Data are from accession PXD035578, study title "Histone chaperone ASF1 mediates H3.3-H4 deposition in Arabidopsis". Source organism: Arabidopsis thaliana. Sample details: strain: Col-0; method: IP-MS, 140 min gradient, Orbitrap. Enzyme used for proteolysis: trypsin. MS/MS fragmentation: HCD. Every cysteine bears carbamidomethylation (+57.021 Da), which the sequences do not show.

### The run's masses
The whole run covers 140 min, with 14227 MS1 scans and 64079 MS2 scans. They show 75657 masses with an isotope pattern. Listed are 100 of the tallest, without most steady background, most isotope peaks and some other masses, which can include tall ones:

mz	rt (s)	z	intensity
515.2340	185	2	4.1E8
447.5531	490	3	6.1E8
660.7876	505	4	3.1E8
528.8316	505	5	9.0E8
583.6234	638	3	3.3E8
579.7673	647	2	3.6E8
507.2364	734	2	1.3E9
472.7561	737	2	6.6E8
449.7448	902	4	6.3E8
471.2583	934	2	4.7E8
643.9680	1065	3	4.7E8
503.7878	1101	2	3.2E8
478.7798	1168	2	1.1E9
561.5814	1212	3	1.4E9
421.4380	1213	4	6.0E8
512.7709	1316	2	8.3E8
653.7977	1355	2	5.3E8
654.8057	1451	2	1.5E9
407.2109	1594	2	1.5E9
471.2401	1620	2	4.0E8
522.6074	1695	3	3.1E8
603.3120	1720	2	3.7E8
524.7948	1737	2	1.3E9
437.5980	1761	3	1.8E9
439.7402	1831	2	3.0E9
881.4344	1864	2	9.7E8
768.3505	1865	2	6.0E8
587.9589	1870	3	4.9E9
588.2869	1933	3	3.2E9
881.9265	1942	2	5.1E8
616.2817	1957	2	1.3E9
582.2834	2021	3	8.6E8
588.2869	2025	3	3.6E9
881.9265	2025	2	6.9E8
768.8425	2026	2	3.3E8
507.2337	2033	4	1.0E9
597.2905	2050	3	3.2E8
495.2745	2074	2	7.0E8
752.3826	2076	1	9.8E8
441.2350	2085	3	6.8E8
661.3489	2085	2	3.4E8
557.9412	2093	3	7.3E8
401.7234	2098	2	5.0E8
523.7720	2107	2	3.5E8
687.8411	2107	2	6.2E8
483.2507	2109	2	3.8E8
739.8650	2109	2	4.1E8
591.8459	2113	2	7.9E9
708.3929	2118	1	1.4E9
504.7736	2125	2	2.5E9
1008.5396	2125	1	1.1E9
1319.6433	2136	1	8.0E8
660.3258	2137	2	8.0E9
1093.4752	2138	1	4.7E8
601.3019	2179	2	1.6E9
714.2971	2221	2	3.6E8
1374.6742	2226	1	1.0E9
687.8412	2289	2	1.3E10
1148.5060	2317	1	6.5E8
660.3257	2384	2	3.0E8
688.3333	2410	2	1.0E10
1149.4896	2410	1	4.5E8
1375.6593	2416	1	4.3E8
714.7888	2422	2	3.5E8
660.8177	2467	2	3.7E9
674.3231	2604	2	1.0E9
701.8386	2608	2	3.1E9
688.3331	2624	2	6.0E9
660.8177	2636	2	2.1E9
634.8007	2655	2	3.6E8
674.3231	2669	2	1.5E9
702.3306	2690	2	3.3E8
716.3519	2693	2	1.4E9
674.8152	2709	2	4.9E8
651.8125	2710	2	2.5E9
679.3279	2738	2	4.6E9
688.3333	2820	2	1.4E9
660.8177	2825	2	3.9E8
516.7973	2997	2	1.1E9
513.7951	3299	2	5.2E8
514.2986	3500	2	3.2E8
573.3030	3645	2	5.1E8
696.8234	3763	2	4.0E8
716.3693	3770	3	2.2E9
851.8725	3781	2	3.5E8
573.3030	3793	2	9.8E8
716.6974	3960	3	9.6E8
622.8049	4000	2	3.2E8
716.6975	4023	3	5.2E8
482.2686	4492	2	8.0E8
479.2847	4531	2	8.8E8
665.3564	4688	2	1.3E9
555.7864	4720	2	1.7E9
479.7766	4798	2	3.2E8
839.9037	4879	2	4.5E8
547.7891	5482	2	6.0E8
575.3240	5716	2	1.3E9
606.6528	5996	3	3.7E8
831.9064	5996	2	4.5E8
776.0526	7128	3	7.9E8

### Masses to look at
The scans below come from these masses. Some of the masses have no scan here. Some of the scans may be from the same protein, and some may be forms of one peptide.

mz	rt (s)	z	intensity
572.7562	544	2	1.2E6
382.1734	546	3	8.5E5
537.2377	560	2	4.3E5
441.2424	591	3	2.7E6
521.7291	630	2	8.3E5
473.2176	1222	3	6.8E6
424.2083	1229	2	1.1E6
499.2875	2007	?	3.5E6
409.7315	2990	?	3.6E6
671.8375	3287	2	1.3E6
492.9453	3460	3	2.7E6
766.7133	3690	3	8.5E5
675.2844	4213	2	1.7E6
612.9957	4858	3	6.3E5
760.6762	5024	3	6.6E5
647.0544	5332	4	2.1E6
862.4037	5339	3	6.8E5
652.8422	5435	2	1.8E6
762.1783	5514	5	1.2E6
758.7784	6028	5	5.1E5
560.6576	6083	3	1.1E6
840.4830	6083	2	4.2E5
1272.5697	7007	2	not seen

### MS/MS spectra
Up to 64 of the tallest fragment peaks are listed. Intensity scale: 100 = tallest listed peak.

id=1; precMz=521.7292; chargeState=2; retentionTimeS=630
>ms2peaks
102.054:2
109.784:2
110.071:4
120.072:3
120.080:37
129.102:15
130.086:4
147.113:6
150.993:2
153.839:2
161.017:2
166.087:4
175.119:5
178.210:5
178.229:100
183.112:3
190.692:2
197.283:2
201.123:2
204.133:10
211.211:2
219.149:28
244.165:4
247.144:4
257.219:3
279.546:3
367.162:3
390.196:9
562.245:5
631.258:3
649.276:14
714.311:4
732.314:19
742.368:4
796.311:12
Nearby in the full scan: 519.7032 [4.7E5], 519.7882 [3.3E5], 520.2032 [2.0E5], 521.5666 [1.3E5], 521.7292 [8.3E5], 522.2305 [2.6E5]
Sequence: FVM[Oxidation]SGDGEGK (confident)
Source protein: Pre-mRNA-processing factor 17 (Q9XIJ3)
Ions assigned: y1 at 147.11 | y2 at 204.13 | y4 at 390.20 | y6 at 562.25 | y7 at 649.28 | y8 at 796.31 | b2 at 247.14 | y1-H2O at 129.10 | y1-NH3 at 130.09 | y8-CH4SO at 732.31 | a2 at 219.15 | imm E at 102.05 | imm F at 120.08

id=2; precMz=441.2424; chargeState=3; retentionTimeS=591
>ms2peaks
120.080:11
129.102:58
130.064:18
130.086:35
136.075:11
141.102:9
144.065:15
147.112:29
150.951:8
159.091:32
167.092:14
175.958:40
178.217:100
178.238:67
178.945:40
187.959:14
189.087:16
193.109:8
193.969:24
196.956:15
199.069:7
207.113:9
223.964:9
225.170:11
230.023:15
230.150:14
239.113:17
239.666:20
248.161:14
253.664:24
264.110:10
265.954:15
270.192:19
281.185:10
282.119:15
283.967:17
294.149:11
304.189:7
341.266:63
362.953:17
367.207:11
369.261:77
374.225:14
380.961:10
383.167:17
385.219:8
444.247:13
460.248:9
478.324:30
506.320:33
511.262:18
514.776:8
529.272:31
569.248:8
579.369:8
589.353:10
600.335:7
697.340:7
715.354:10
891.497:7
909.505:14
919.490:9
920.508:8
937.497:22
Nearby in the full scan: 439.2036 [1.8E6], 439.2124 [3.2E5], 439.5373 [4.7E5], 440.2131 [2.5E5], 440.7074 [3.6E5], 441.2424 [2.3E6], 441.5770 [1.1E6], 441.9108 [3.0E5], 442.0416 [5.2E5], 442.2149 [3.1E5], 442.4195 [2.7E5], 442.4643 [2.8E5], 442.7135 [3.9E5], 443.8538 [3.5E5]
Sequence: RLVHTWSGHTK (confident)
Source protein: Pre-mRNA-processing factor 17 (Q9XIJ3)
Ions assigned: y1 at 147.11 | y2 at 248.16 | y3 at 385.22 | y5 at 529.27 | y6 at 715.35 | b2 at 270.19 | b3 at 369.26 | b4 at 506.32 | b4^2 at 253.66 | b5^2 at 304.19 | b8 at 937.50 | y1-H2O at 129.10 | y1-NH3 at 130.09 | y2-H2O at 230.15 | y3-H2O at 367.21 | y5-H2O at 511.26 | y6-H2O at 697.34 | b5-H2O at 589.35 | b8-H2O at 919.49 | b8-H2O^2 at 460.25 | a3 at 341.27 | a4 at 478.32 | a8 at 909.51 | internal SGH-H2O at 264.11 | internal SGH at 282.12 | internal SGHT at 383.17 | imm W at 159.09

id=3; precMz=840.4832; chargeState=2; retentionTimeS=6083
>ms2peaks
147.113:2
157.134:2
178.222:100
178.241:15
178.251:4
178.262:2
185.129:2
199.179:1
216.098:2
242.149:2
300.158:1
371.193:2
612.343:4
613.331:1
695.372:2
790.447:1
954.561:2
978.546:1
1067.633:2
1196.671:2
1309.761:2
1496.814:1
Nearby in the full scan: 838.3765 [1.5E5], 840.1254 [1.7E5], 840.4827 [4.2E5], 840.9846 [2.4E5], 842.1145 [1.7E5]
Sequence: ALGEIEILHTETLLK (probable)
Source protein: Protein EMSY-LIKE 3 (EML3, F4K2F0)
Ions assigned: y1 at 147.11 | y8 at 954.56 | y9 at 1067.63 | y10 at 1196.67 | y11 at 1309.76 | b2 at 185.13 | b3 at 242.15 | b4 at 371.19 | b6 at 613.33 | a2 at 157.13

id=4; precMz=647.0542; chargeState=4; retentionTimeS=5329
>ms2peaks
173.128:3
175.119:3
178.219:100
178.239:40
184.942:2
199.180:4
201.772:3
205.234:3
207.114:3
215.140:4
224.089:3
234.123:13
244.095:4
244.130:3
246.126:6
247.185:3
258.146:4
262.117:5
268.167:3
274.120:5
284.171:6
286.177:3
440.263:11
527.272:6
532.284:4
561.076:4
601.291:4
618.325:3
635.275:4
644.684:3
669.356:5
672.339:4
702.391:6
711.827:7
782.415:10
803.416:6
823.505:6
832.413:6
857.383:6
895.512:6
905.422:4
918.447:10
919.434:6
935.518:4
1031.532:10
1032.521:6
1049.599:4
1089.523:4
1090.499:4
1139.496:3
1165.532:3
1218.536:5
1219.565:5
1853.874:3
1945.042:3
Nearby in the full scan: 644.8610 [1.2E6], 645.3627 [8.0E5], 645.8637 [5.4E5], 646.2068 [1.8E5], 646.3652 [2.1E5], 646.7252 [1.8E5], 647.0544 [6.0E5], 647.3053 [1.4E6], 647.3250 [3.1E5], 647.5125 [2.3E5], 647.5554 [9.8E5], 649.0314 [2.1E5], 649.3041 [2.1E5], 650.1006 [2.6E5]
Sequence: LGSVEDASIGSFGFEEQYHTFHK (probable)
Source protein: Pre-mRNA-processing factor 17 (Q9XIJ3)
Ions assigned: y2 at 284.17 | y4 at 532.28 | y5 at 669.36 | y6 at 832.41 | y8 at 1089.52 | y9 at 1218.54 | y11^2 at 711.83 | y14^2 at 857.38 | b3 at 258.15 | b6 at 601.29 | y15-NH3^2 at 905.42

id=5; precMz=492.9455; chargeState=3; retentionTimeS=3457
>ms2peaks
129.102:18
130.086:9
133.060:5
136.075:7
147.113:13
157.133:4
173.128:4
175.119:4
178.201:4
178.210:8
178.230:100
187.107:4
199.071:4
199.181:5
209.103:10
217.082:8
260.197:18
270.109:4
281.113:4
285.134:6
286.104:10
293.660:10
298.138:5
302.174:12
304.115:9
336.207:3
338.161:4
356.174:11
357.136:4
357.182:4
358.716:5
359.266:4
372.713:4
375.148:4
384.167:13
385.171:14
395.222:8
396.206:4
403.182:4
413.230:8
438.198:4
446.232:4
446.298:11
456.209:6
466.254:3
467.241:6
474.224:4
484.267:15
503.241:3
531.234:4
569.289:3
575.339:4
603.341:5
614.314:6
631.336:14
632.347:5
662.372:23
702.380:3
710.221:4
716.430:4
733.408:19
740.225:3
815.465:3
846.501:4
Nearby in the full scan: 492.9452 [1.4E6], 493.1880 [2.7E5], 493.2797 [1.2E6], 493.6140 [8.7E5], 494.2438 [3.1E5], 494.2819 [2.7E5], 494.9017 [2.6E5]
Sequence: KFHAFLASESVIK (confident)
Source protein: Large ribosomal subunit protein uL1x (RPL10AC, P59231)
Ions assigned: y1 at 147.11 | y2 at 260.20 | y3 at 359.27 | y4 at 446.30 | y5 at 575.34 | y6 at 662.37 | y7 at 733.41 | y8 at 846.50 | b3 at 413.23 | b4 at 484.27 | b5 at 631.34 | b6^2 at 372.71 | b7 at 815.47 | y1-H2O at 129.10 | y1-NH3 at 130.09 | b3-H2O at 395.22 | b3-NH3 at 396.21 | b4-H2O at 466.25 | b4-NH3 at 467.24 | b5-NH3 at 614.31 | a5 at 603.34 | internal SES-H2O at 286.10 | internal SES at 304.12 | internal FHA at 356.17 | internal SESV at 403.18 | internal FHAF at 503.24

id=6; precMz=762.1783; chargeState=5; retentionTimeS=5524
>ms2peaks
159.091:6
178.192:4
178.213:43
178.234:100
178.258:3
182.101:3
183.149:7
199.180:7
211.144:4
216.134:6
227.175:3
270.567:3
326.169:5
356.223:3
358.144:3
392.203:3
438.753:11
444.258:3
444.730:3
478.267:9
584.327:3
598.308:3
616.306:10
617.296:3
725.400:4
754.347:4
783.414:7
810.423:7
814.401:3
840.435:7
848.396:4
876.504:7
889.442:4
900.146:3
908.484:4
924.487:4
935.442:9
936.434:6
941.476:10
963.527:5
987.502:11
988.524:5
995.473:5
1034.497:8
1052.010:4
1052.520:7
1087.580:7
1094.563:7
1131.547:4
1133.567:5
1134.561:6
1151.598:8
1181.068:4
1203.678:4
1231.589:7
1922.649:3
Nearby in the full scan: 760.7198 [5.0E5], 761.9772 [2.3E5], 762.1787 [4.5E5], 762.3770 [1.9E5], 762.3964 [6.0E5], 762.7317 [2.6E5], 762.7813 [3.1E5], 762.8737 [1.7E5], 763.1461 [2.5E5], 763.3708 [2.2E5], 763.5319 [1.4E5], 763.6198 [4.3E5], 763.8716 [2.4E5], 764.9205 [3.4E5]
Sequence: SKPIDPTQHVVFYNPTHDQLWAPM[Oxidation]FGPAHPYAK selected as M+1 (possible)
Source protein: Pre-mRNA-processing factor 17 (Q9XIJ3), if the peptide is right
Ions assigned: y4 at 478.27 | y7 at 783.41 | y8 at 840.44 | y9 at 987.50 | y11 at 1231.59 | y11^2 at 616.31 | b2 at 216.13 | imm W at 159.09

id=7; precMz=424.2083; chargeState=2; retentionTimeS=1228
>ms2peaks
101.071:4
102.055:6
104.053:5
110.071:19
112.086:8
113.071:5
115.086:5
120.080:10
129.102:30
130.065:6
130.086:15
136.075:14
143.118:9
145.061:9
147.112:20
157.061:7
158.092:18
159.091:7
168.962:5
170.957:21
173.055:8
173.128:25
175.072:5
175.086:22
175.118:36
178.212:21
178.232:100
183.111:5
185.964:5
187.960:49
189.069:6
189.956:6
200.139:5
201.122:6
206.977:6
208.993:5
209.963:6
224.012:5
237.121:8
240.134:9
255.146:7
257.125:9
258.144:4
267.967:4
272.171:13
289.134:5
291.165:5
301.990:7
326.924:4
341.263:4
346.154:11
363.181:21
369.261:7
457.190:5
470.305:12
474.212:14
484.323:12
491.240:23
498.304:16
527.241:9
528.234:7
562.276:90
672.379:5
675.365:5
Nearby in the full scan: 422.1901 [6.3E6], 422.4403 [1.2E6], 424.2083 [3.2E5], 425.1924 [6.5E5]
Sequence: DGIAQGMR (probable)
Source protein: Pre-mRNA-processing factor 17 (Q9XIJ3)
Ions assigned: y1 at 175.12 | y3 at 363.18 | y4 at 491.24 | y5 at 562.28 | y6 at 675.37 | b2 at 173.06 | y1-NH3 at 158.09 | y2-NH3 at 289.13 | y3-NH3 at 346.15 | y4-NH3 at 474.21 | a2 at 145.06 | a3 at 258.14 | internal AQG at 257.13 | imm Q at 101.07 | imm M at 104.05 | imm R-NH3 at 112.09

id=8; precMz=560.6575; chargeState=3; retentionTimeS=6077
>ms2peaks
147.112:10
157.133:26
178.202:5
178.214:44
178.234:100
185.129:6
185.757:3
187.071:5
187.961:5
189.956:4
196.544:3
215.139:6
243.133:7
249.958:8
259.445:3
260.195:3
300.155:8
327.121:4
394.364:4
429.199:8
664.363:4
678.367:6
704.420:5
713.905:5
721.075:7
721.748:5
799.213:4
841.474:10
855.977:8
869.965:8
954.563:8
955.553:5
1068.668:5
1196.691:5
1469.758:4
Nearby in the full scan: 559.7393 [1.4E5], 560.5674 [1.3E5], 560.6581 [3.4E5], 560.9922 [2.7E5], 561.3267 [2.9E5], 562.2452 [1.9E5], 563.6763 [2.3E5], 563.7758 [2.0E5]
Same neutral mass as scan 3, in a different charge state and at about the same time. Recurring here: that scan's b2, y1, y8 and y10.
Sequence: ALGEIEILHTETLLK (confident)
Source protein: Protein EMSY-LIKE 3 (EML3, F4K2F0)
Ions assigned: y1 at 147.11 | y2 at 260.20 | y6 at 704.42 | y7 at 841.47 | y8 at 954.56 | y10 at 1196.69 | b2 at 185.13 | a2 at 157.13 | internal LGE at 300.16 | internal GEIE at 429.20

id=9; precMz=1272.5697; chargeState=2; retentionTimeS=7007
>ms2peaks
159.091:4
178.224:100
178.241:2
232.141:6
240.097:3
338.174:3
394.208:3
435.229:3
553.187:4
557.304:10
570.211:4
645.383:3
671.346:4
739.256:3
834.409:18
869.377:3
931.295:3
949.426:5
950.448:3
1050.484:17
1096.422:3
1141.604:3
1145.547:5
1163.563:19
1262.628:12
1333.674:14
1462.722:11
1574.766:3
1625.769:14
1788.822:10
Sequence: WPDDNQYYEAVITDYNPVEGR (confident)
Source protein: Protein EMSY-LIKE 3 (EML3, F4K2F0)
Ions assigned: y2 at 232.14 | y5 at 557.30 | y6 at 671.35 | y7 at 834.41 | y8 at 949.43 | y9 at 1050.48 | y10 at 1163.56 | y11 at 1262.63 | y12 at 1333.67 | y13 at 1462.72 | y14 at 1625.77 | y15 at 1788.82 | y10-H2O at 1145.55 | y16-NH3^2 at 950.45 | b6-NH3 at 739.26 | internal PDDNQ at 570.21 | imm W at 159.09

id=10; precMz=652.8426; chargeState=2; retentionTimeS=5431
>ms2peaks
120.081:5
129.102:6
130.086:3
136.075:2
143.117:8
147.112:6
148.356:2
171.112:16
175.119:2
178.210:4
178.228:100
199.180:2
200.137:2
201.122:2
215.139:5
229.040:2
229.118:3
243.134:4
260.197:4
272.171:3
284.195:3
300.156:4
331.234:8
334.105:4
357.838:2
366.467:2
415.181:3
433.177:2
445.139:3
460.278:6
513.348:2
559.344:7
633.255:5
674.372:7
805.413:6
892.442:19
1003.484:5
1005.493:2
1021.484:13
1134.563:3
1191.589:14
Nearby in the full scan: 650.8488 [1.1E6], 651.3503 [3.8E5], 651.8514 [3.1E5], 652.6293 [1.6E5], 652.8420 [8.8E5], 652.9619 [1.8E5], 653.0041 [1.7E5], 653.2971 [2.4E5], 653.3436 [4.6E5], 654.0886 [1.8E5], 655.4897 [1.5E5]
Sequence: IGLESMDVEALK (confident)
Source protein: Large ribosomal subunit protein uL1x (RPL10AC, P59231)
Ions assigned: y1 at 147.11 | y2 at 260.20 | y3 at 331.23 | y4 at 460.28 | y5 at 559.34 | y6 at 674.37 | y7 at 805.41 | y8 at 892.44 | y9 at 1021.48 | y10 at 1134.56 | y11 at 1191.59 | b2 at 171.11 | b3 at 284.20 | y1-H2O at 129.10 | y1-NH3 at 130.09 | y9-H2O at 1003.48 | a2 at 143.12 | internal VE-CO at 201.12 | internal LE-CO at 215.14 | internal VE at 229.12 | internal LE at 243.13 | internal GLE at 300.16 | internal SMD at 334.11 | internal DVEA at 415.18 | internal SMDV at 433.18

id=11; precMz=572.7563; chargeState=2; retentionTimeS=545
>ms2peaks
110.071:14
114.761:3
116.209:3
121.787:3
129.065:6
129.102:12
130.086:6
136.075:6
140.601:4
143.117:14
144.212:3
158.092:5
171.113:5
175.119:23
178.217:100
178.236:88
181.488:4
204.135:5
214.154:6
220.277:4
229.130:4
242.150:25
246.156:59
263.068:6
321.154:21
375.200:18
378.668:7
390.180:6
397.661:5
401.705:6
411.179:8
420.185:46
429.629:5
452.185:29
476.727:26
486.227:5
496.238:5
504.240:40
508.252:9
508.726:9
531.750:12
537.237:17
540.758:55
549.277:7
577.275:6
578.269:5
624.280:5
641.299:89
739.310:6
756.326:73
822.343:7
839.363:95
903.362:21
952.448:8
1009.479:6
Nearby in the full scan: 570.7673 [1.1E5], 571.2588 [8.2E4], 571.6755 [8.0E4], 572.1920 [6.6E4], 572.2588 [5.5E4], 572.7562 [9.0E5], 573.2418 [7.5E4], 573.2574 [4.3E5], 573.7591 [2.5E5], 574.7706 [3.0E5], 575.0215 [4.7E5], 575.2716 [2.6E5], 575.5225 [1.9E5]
Sequence: AGIM[Oxidation]DHEEAR (confident)
Source protein: Small ribosomal subunit protein uS8z/uS8w (RPS15AA, P42798) (or a close relative)
Ions assigned: y1 at 175.12 | y2 at 246.16 | y3 at 375.20 | y4 at 504.24 | y5 at 641.30 | y5^2 at 321.15 | y6 at 756.33 | y6^2 at 378.67 | y7 at 903.36 | y7^2 at 452.19 | y8^2 at 508.73 | y9^2 at 537.24 | b2 at 129.07 | b3 at 242.15 | y1-NH3 at 158.09 | y2-NH3 at 229.13 | y4-H2O at 486.23 | y5-NH3 at 624.28 | y7-CH4SO at 839.36 | y7-CH4SO^2 at 420.19 | y8-CH4SO at 952.45 | y8-CH4SO^2 at 476.73 | b6-CH4SO at 577.28 | a3 at 214.15 | parent-CH4SO^2 at 540.76 | internal GI-CO at 143.12 | internal GI at 171.11 | internal M[Oxidation]D at 263.07 | imm H at 110.07

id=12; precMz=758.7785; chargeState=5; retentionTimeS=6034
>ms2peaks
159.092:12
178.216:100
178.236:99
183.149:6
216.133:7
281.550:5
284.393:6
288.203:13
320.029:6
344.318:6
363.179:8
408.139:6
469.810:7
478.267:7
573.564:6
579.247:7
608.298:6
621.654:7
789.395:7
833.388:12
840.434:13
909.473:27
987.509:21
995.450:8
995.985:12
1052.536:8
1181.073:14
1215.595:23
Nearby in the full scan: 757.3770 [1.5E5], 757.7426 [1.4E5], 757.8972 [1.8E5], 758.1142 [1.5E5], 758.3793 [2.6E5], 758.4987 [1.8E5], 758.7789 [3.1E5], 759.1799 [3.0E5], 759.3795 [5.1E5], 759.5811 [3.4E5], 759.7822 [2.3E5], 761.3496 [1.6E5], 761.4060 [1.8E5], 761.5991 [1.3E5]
Sequence: SKPIDPTQHVVFYNPTHDQLWAPMFGPAHPYAK (possible)
Source protein: Pre-mRNA-processing factor 17 (Q9XIJ3), if the peptide is right
Ions assigned: y4 at 478.27 | y8 at 840.43 | y9 at 987.51 | y11 at 1215.60 | y11^2 at 608.30 | b2 at 216.13 | imm W at 159.09

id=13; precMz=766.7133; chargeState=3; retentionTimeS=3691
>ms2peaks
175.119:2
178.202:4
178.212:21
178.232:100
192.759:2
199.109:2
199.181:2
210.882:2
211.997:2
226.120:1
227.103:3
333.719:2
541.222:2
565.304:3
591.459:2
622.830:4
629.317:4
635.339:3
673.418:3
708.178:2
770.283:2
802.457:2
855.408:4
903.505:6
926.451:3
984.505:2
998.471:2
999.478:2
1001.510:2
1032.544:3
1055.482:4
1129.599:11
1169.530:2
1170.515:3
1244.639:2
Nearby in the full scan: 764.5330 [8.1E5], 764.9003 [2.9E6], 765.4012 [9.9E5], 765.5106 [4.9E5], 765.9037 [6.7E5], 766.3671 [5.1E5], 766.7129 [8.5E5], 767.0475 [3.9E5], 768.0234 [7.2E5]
Sequence: KEEIEPEAENPETEAWLRK (confident)
Source protein: Pre-mRNA-processing factor 17 (Q9XIJ3)
Ions assigned: y5 at 673.42 | y6 at 802.46 | y7 at 903.51 | y8 at 1032.54 | y9 at 1129.60 | y9^2 at 565.30 | b5 at 629.32 | b7 at 855.41 | b8 at 926.45 | b9 at 1055.48 | b10 at 1169.53 | b17^2 at 998.47 | internal PEAEN at 541.22

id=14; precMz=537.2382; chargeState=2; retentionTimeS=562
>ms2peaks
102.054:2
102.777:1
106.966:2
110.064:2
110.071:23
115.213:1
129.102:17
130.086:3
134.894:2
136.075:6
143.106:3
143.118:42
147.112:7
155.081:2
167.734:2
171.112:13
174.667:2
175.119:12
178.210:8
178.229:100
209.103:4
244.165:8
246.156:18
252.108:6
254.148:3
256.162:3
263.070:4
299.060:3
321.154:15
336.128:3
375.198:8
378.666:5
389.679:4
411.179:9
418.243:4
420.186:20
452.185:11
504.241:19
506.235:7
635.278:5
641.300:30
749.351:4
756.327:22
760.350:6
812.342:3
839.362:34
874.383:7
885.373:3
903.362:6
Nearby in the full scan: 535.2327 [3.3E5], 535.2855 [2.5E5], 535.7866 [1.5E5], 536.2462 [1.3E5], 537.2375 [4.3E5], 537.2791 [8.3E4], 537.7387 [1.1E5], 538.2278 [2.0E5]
Against scan 11, the neutral mass is about 71.04 Da lighter. The peaks in common include scan 11's y3, y4, y5, y5^2, y6, y6^2, y7 and y7^2. Moved by the same mass: scan 11's b3 to 171.11 (b2 here).
Sequence: GIM[Oxidation]DHEEAR (confident)
Source protein: Small ribosomal subunit protein uS8z/uS8w (RPS15AA, P42798) (or a close relative)
Ions assigned: y1 at 175.12 | y2 at 246.16 | y3 at 375.20 | y4 at 504.24 | y5 at 641.30 | y5^2 at 321.15 | y6 at 756.33 | y6^2 at 378.67 | y7 at 903.36 | y7^2 at 452.19 | b2 at 171.11 | y7-CH4SO at 839.36 | y7-CH4SO^2 at 420.19 | b3-CH4SO at 254.15 | b5-CH4SO at 506.24 | b6-CH4SO at 635.28 | a2 at 143.12 | internal M[Oxidation]D at 263.07 | imm E at 102.05 | imm H at 110.07

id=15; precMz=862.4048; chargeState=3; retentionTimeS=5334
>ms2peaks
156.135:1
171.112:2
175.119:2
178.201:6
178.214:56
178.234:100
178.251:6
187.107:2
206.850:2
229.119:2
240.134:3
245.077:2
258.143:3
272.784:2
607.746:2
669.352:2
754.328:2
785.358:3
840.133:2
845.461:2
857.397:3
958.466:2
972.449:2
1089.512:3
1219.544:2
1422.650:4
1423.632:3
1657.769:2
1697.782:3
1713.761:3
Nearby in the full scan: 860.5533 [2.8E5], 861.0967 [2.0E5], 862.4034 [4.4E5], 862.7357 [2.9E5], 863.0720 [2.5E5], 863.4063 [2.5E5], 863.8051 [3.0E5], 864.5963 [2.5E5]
The same neutral mass as scan 4, in a different charge state and at about the same time. Recurring here: scan 4's b3, y5, y8 and y14^2.
Sequence: LGSVEDASIGSFGFEEQYHTFHK (probable)
Source protein: Pre-mRNA-processing factor 17 (Q9XIJ3)
Ions assigned: y5 at 669.35 | y8 at 1089.51 | y11 at 1422.65 | y12^2 at 785.36 | y14 at 1713.76 | y14^2 at 857.40 | b2 at 171.11 | b3 at 258.14 | b3-H2O at 240.13

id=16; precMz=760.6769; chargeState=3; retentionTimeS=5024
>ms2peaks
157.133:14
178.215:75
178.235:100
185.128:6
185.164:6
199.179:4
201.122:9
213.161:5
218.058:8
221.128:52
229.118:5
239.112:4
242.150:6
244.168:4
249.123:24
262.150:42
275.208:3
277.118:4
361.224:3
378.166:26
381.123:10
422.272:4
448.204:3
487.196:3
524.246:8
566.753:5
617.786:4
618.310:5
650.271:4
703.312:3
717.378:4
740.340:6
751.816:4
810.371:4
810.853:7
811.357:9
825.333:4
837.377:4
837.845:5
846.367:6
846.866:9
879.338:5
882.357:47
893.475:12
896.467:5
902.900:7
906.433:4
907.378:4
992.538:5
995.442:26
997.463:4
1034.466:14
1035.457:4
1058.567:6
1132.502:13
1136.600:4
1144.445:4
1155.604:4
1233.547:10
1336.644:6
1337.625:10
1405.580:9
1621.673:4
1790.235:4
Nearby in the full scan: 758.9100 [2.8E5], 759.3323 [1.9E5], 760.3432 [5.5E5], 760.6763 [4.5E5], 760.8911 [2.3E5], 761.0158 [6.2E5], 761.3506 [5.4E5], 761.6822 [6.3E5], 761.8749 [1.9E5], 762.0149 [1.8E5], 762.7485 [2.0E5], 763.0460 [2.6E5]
Sequence: CGYAADPSGMNYVGDVEAFKK selected as M+1 (probable)
Source protein: Pre-mRNA-processing factor 17 (Q9XIJ3)
Ions assigned: y2 at 275.21 | y3 at 422.27 | y8 at 893.48 | y9 at 992.54 | y10 at 1155.60 | b2 at 218.06 | b3 at 381.12 | b9 at 879.34

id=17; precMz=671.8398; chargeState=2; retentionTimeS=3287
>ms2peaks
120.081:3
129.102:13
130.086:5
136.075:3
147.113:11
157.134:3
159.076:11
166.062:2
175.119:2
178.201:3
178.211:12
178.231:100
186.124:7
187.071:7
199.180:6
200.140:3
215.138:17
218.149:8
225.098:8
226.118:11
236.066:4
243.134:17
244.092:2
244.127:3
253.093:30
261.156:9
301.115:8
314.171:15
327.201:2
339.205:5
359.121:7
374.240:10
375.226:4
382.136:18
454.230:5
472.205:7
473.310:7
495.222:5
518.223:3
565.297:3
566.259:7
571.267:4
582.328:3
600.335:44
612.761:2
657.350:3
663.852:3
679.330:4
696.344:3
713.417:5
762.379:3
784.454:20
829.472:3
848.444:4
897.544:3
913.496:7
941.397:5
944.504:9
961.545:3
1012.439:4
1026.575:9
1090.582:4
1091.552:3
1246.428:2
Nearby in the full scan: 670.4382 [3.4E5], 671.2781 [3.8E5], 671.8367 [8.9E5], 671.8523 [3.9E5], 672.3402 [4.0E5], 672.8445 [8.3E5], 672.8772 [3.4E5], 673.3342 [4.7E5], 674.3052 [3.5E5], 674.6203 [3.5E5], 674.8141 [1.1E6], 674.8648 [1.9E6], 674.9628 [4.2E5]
Sequence: DHELALM[Oxidation]DAIAK (confident)
Source protein: Protein EMSY-LIKE 3 (EML3, F4K2F0)
Ions assigned: y1 at 147.11 | y2 at 218.15 | y8 at 848.44 | y9 at 961.55 | y10 at 1090.58 | b2 at 253.09 | b3 at 382.14 | b4 at 495.22 | b5 at 566.26 | b6 at 679.33 | b8 at 941.40 | b9 at 1012.44 | y1-H2O at 129.10 | y1-NH3 at 130.09 | y2-H2O at 200.14 | y6-CH4SO at 600.34 | y7-CH4SO at 713.42 | y8-CH4SO at 784.45 | y9-CH4SO at 897.54 | y9-NH3 at 944.50 | y10-CH4SO at 1026.58 | b7-CH4SO at 762.38 | a2 at 225.10 | internal ELA at 314.17
Apparently also in the isolation window: DANVDDQIVLNK, 2+, precursor 672.34. Ions: b2 at 187.07 | y2 at 261.16 | b3 at 301.12 | y3 at 374.24 | y4 at 473.31 | y7 at 829.47

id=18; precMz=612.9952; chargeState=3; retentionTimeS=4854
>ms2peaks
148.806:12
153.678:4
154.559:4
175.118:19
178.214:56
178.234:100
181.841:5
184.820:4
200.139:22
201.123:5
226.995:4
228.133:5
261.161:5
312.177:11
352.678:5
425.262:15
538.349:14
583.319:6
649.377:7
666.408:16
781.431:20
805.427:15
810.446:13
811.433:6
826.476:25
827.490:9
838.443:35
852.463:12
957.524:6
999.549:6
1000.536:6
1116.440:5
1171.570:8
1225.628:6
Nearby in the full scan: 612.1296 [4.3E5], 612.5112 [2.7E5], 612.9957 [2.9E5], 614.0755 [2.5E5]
Sequence: NILRDPEFADQLIHR (confident)
Source protein: Telomere repeat-binding factor 5 (At1g72740, F4IEY4)
Ions assigned: y1 at 175.12 | y2 at 312.18 | y3 at 425.26 | y4 at 538.35 | y5 at 666.41 | y6 at 781.43 | y7 at 852.46 | y8 at 999.55 | y10 at 1225.63 | y13^2 at 805.43 | b2 at 228.13 | b7 at 838.44 | b10 at 1171.57 | y4-NH3^2 at 261.16 | y5-NH3 at 649.38 | a2 at 200.14 | a7 at 810.45

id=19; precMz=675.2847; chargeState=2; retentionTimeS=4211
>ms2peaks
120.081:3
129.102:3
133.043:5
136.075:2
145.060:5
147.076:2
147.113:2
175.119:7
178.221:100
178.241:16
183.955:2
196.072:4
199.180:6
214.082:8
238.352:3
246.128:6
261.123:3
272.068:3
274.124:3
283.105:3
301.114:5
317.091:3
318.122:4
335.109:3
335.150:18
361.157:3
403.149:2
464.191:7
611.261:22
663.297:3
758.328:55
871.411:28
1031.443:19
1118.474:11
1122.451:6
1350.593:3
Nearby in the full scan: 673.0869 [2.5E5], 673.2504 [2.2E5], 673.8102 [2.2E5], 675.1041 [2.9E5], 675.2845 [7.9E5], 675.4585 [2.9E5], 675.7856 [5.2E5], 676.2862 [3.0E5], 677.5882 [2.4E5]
Sequence: GSSSCLFFECR (confident)
Source protein: Ribosome biogenesis protein BRX1 homolog 1 (BRIX1-1, Q9LE16)
Ions assigned: y1 at 175.12 | y2 at 335.15 | y3 at 464.19 | y4 at 611.26 | y5 at 758.33 | y6 at 871.41 | y7 at 1031.44 | y8 at 1118.47 | b2 at 145.06 | y2-NH3 at 318.12 | b3-H2O at 214.08 | b4-H2O at 301.11 | internal SCL at 361.16 | imm F at 120.08 | imm C(cam) at 133.04

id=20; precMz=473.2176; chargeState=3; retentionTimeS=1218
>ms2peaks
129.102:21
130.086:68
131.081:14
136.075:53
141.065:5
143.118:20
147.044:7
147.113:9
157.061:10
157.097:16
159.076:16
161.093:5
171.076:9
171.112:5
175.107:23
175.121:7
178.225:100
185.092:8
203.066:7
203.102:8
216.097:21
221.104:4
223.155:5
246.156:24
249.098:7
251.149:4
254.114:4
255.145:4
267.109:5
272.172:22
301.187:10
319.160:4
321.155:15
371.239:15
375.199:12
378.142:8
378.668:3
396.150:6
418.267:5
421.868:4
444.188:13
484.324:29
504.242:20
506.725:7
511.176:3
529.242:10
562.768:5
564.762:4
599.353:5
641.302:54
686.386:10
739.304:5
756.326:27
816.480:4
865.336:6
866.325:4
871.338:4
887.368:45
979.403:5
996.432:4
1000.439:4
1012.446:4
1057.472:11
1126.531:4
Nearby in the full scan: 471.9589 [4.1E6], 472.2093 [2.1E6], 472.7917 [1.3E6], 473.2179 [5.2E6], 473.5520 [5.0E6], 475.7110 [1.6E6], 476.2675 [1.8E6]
Compared with scan 11, the neutral mass is about 273.13 Da heavier. The peaks in common include scan 11's y1, y2, y3, y4, y5, y5^2, y6 and y6^2.
Sequence: TTSAGIMDHEEAR (confident)
Source protein: Small ribosomal subunit protein uS8z/uS8w (RPS15AA, P42798) (or a close relative)
Ions assigned: y1 at 175.12 | y2 at 246.16 | y3 at 375.20 | y4 at 504.24 | y5 at 641.30 | y5^2 at 321.16 | y6 at 756.33 | y6^2 at 378.67 | y7 at 887.37 | y7^2 at 444.19 | y9 at 1057.47 | y9^2 at 529.24 | y10^2 at 564.76 | b2 at 203.10 | y6-NH3 at 739.30 | b2-H2O at 185.09 | a2 at 175.11 | internal SAG at 216.10 | internal HEE-H2O at 378.14 | internal HEE at 396.15 | internal DHEE at 511.18

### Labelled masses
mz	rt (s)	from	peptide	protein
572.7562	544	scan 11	AGIM[Oxidation]DHEEAR	RPS15AA (or a close relative)
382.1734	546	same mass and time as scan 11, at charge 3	AGIM[Oxidation]DHEEAR	RPS15AA (or a close relative)
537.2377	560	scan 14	GIM[Oxidation]DHEEAR	RPS15AA (or a close relative)
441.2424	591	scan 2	RLVHTWSGHTK	Pre-mRNA-processing factor 17 (Q9XIJ3)
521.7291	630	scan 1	FVM[Oxidation]SGDGEGK	Pre-mRNA-processing factor 17 (Q9XIJ3)
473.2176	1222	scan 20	TTSAGIMDHEEAR	RPS15AA (or a close relative)
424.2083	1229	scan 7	DGIAQGMR	Pre-mRNA-processing factor 17 (Q9XIJ3)
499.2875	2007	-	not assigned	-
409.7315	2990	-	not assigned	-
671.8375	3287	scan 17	DHELALM[Oxidation]DAIAK	EML3
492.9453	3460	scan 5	KFHAFLASESVIK	RPL10AC
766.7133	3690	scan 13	KEEIEPEAENPETEAWLRK	Pre-mRNA-processing factor 17 (Q9XIJ3)
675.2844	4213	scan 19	GSSSCLFFECR	BRIX1-1
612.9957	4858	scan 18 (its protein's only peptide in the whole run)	NILRDPEFADQLIHR	At1g72740 (rests on one peptide)
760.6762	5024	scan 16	CGYAADPSGMNYVGDVEAFKK selected as M+1	Pre-mRNA-processing factor 17 (Q9XIJ3)
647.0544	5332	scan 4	LGSVEDASIGSFGFEEQYHTFHK	Pre-mRNA-processing factor 17 (Q9XIJ3)
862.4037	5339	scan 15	LGSVEDASIGSFGFEEQYHTFHK	Pre-mRNA-processing factor 17 (Q9XIJ3)
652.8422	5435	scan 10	IGLESMDVEALK	RPL10AC
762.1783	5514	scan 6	SKPIDPTQHVVFYNPTHDQLWAPM[Oxidation]FGPAHPYAK selected as M+1 (uncertain)	Pre-mRNA-processing factor 17 (Q9XIJ3), if the peptide is right
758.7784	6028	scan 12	SKPIDPTQHVVFYNPTHDQLWAPMFGPAHPYAK (uncertain)	Pre-mRNA-processing factor 17 (Q9XIJ3), if the peptide is right
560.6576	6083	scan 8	ALGEIEILHTETLLK	EML3
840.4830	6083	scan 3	ALGEIEILHTETLLK	EML3
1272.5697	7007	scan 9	WPDDNQYYEAVITDYNPVEGR	EML3

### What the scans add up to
- Scans 1, 2, 4, 7, 13, 15 and 16: 6 peptides of Pre-mRNA-processing factor 17 (Q9XIJ3). These scans cover residues 85-92, 96-139, 171-189, 273-283 and 516-525 of its 616 residues. Scans 6 and 12 may belong here too.
- Scans 3, 8, 9 and 17: 3 peptides of Protein EMSY-LIKE 3 (EML3, F4K2F0). These scans cover residues 231-251, 335-349 and 374-385 of its 397 residues.
- Scans 5 and 10: 2 peptides of Large ribosomal subunit protein uL1x (RPL10AC, P59231). These scans cover residues 80-91 and 106-118 of its 217 residues.
- Scans 11, 14 and 20: 3 peptides of Small ribosomal subunit protein uS8z/uS8w (RPS15AA, P42798). These scans cover residues 105-117 of its 130 residues. Each could also come from a close relative.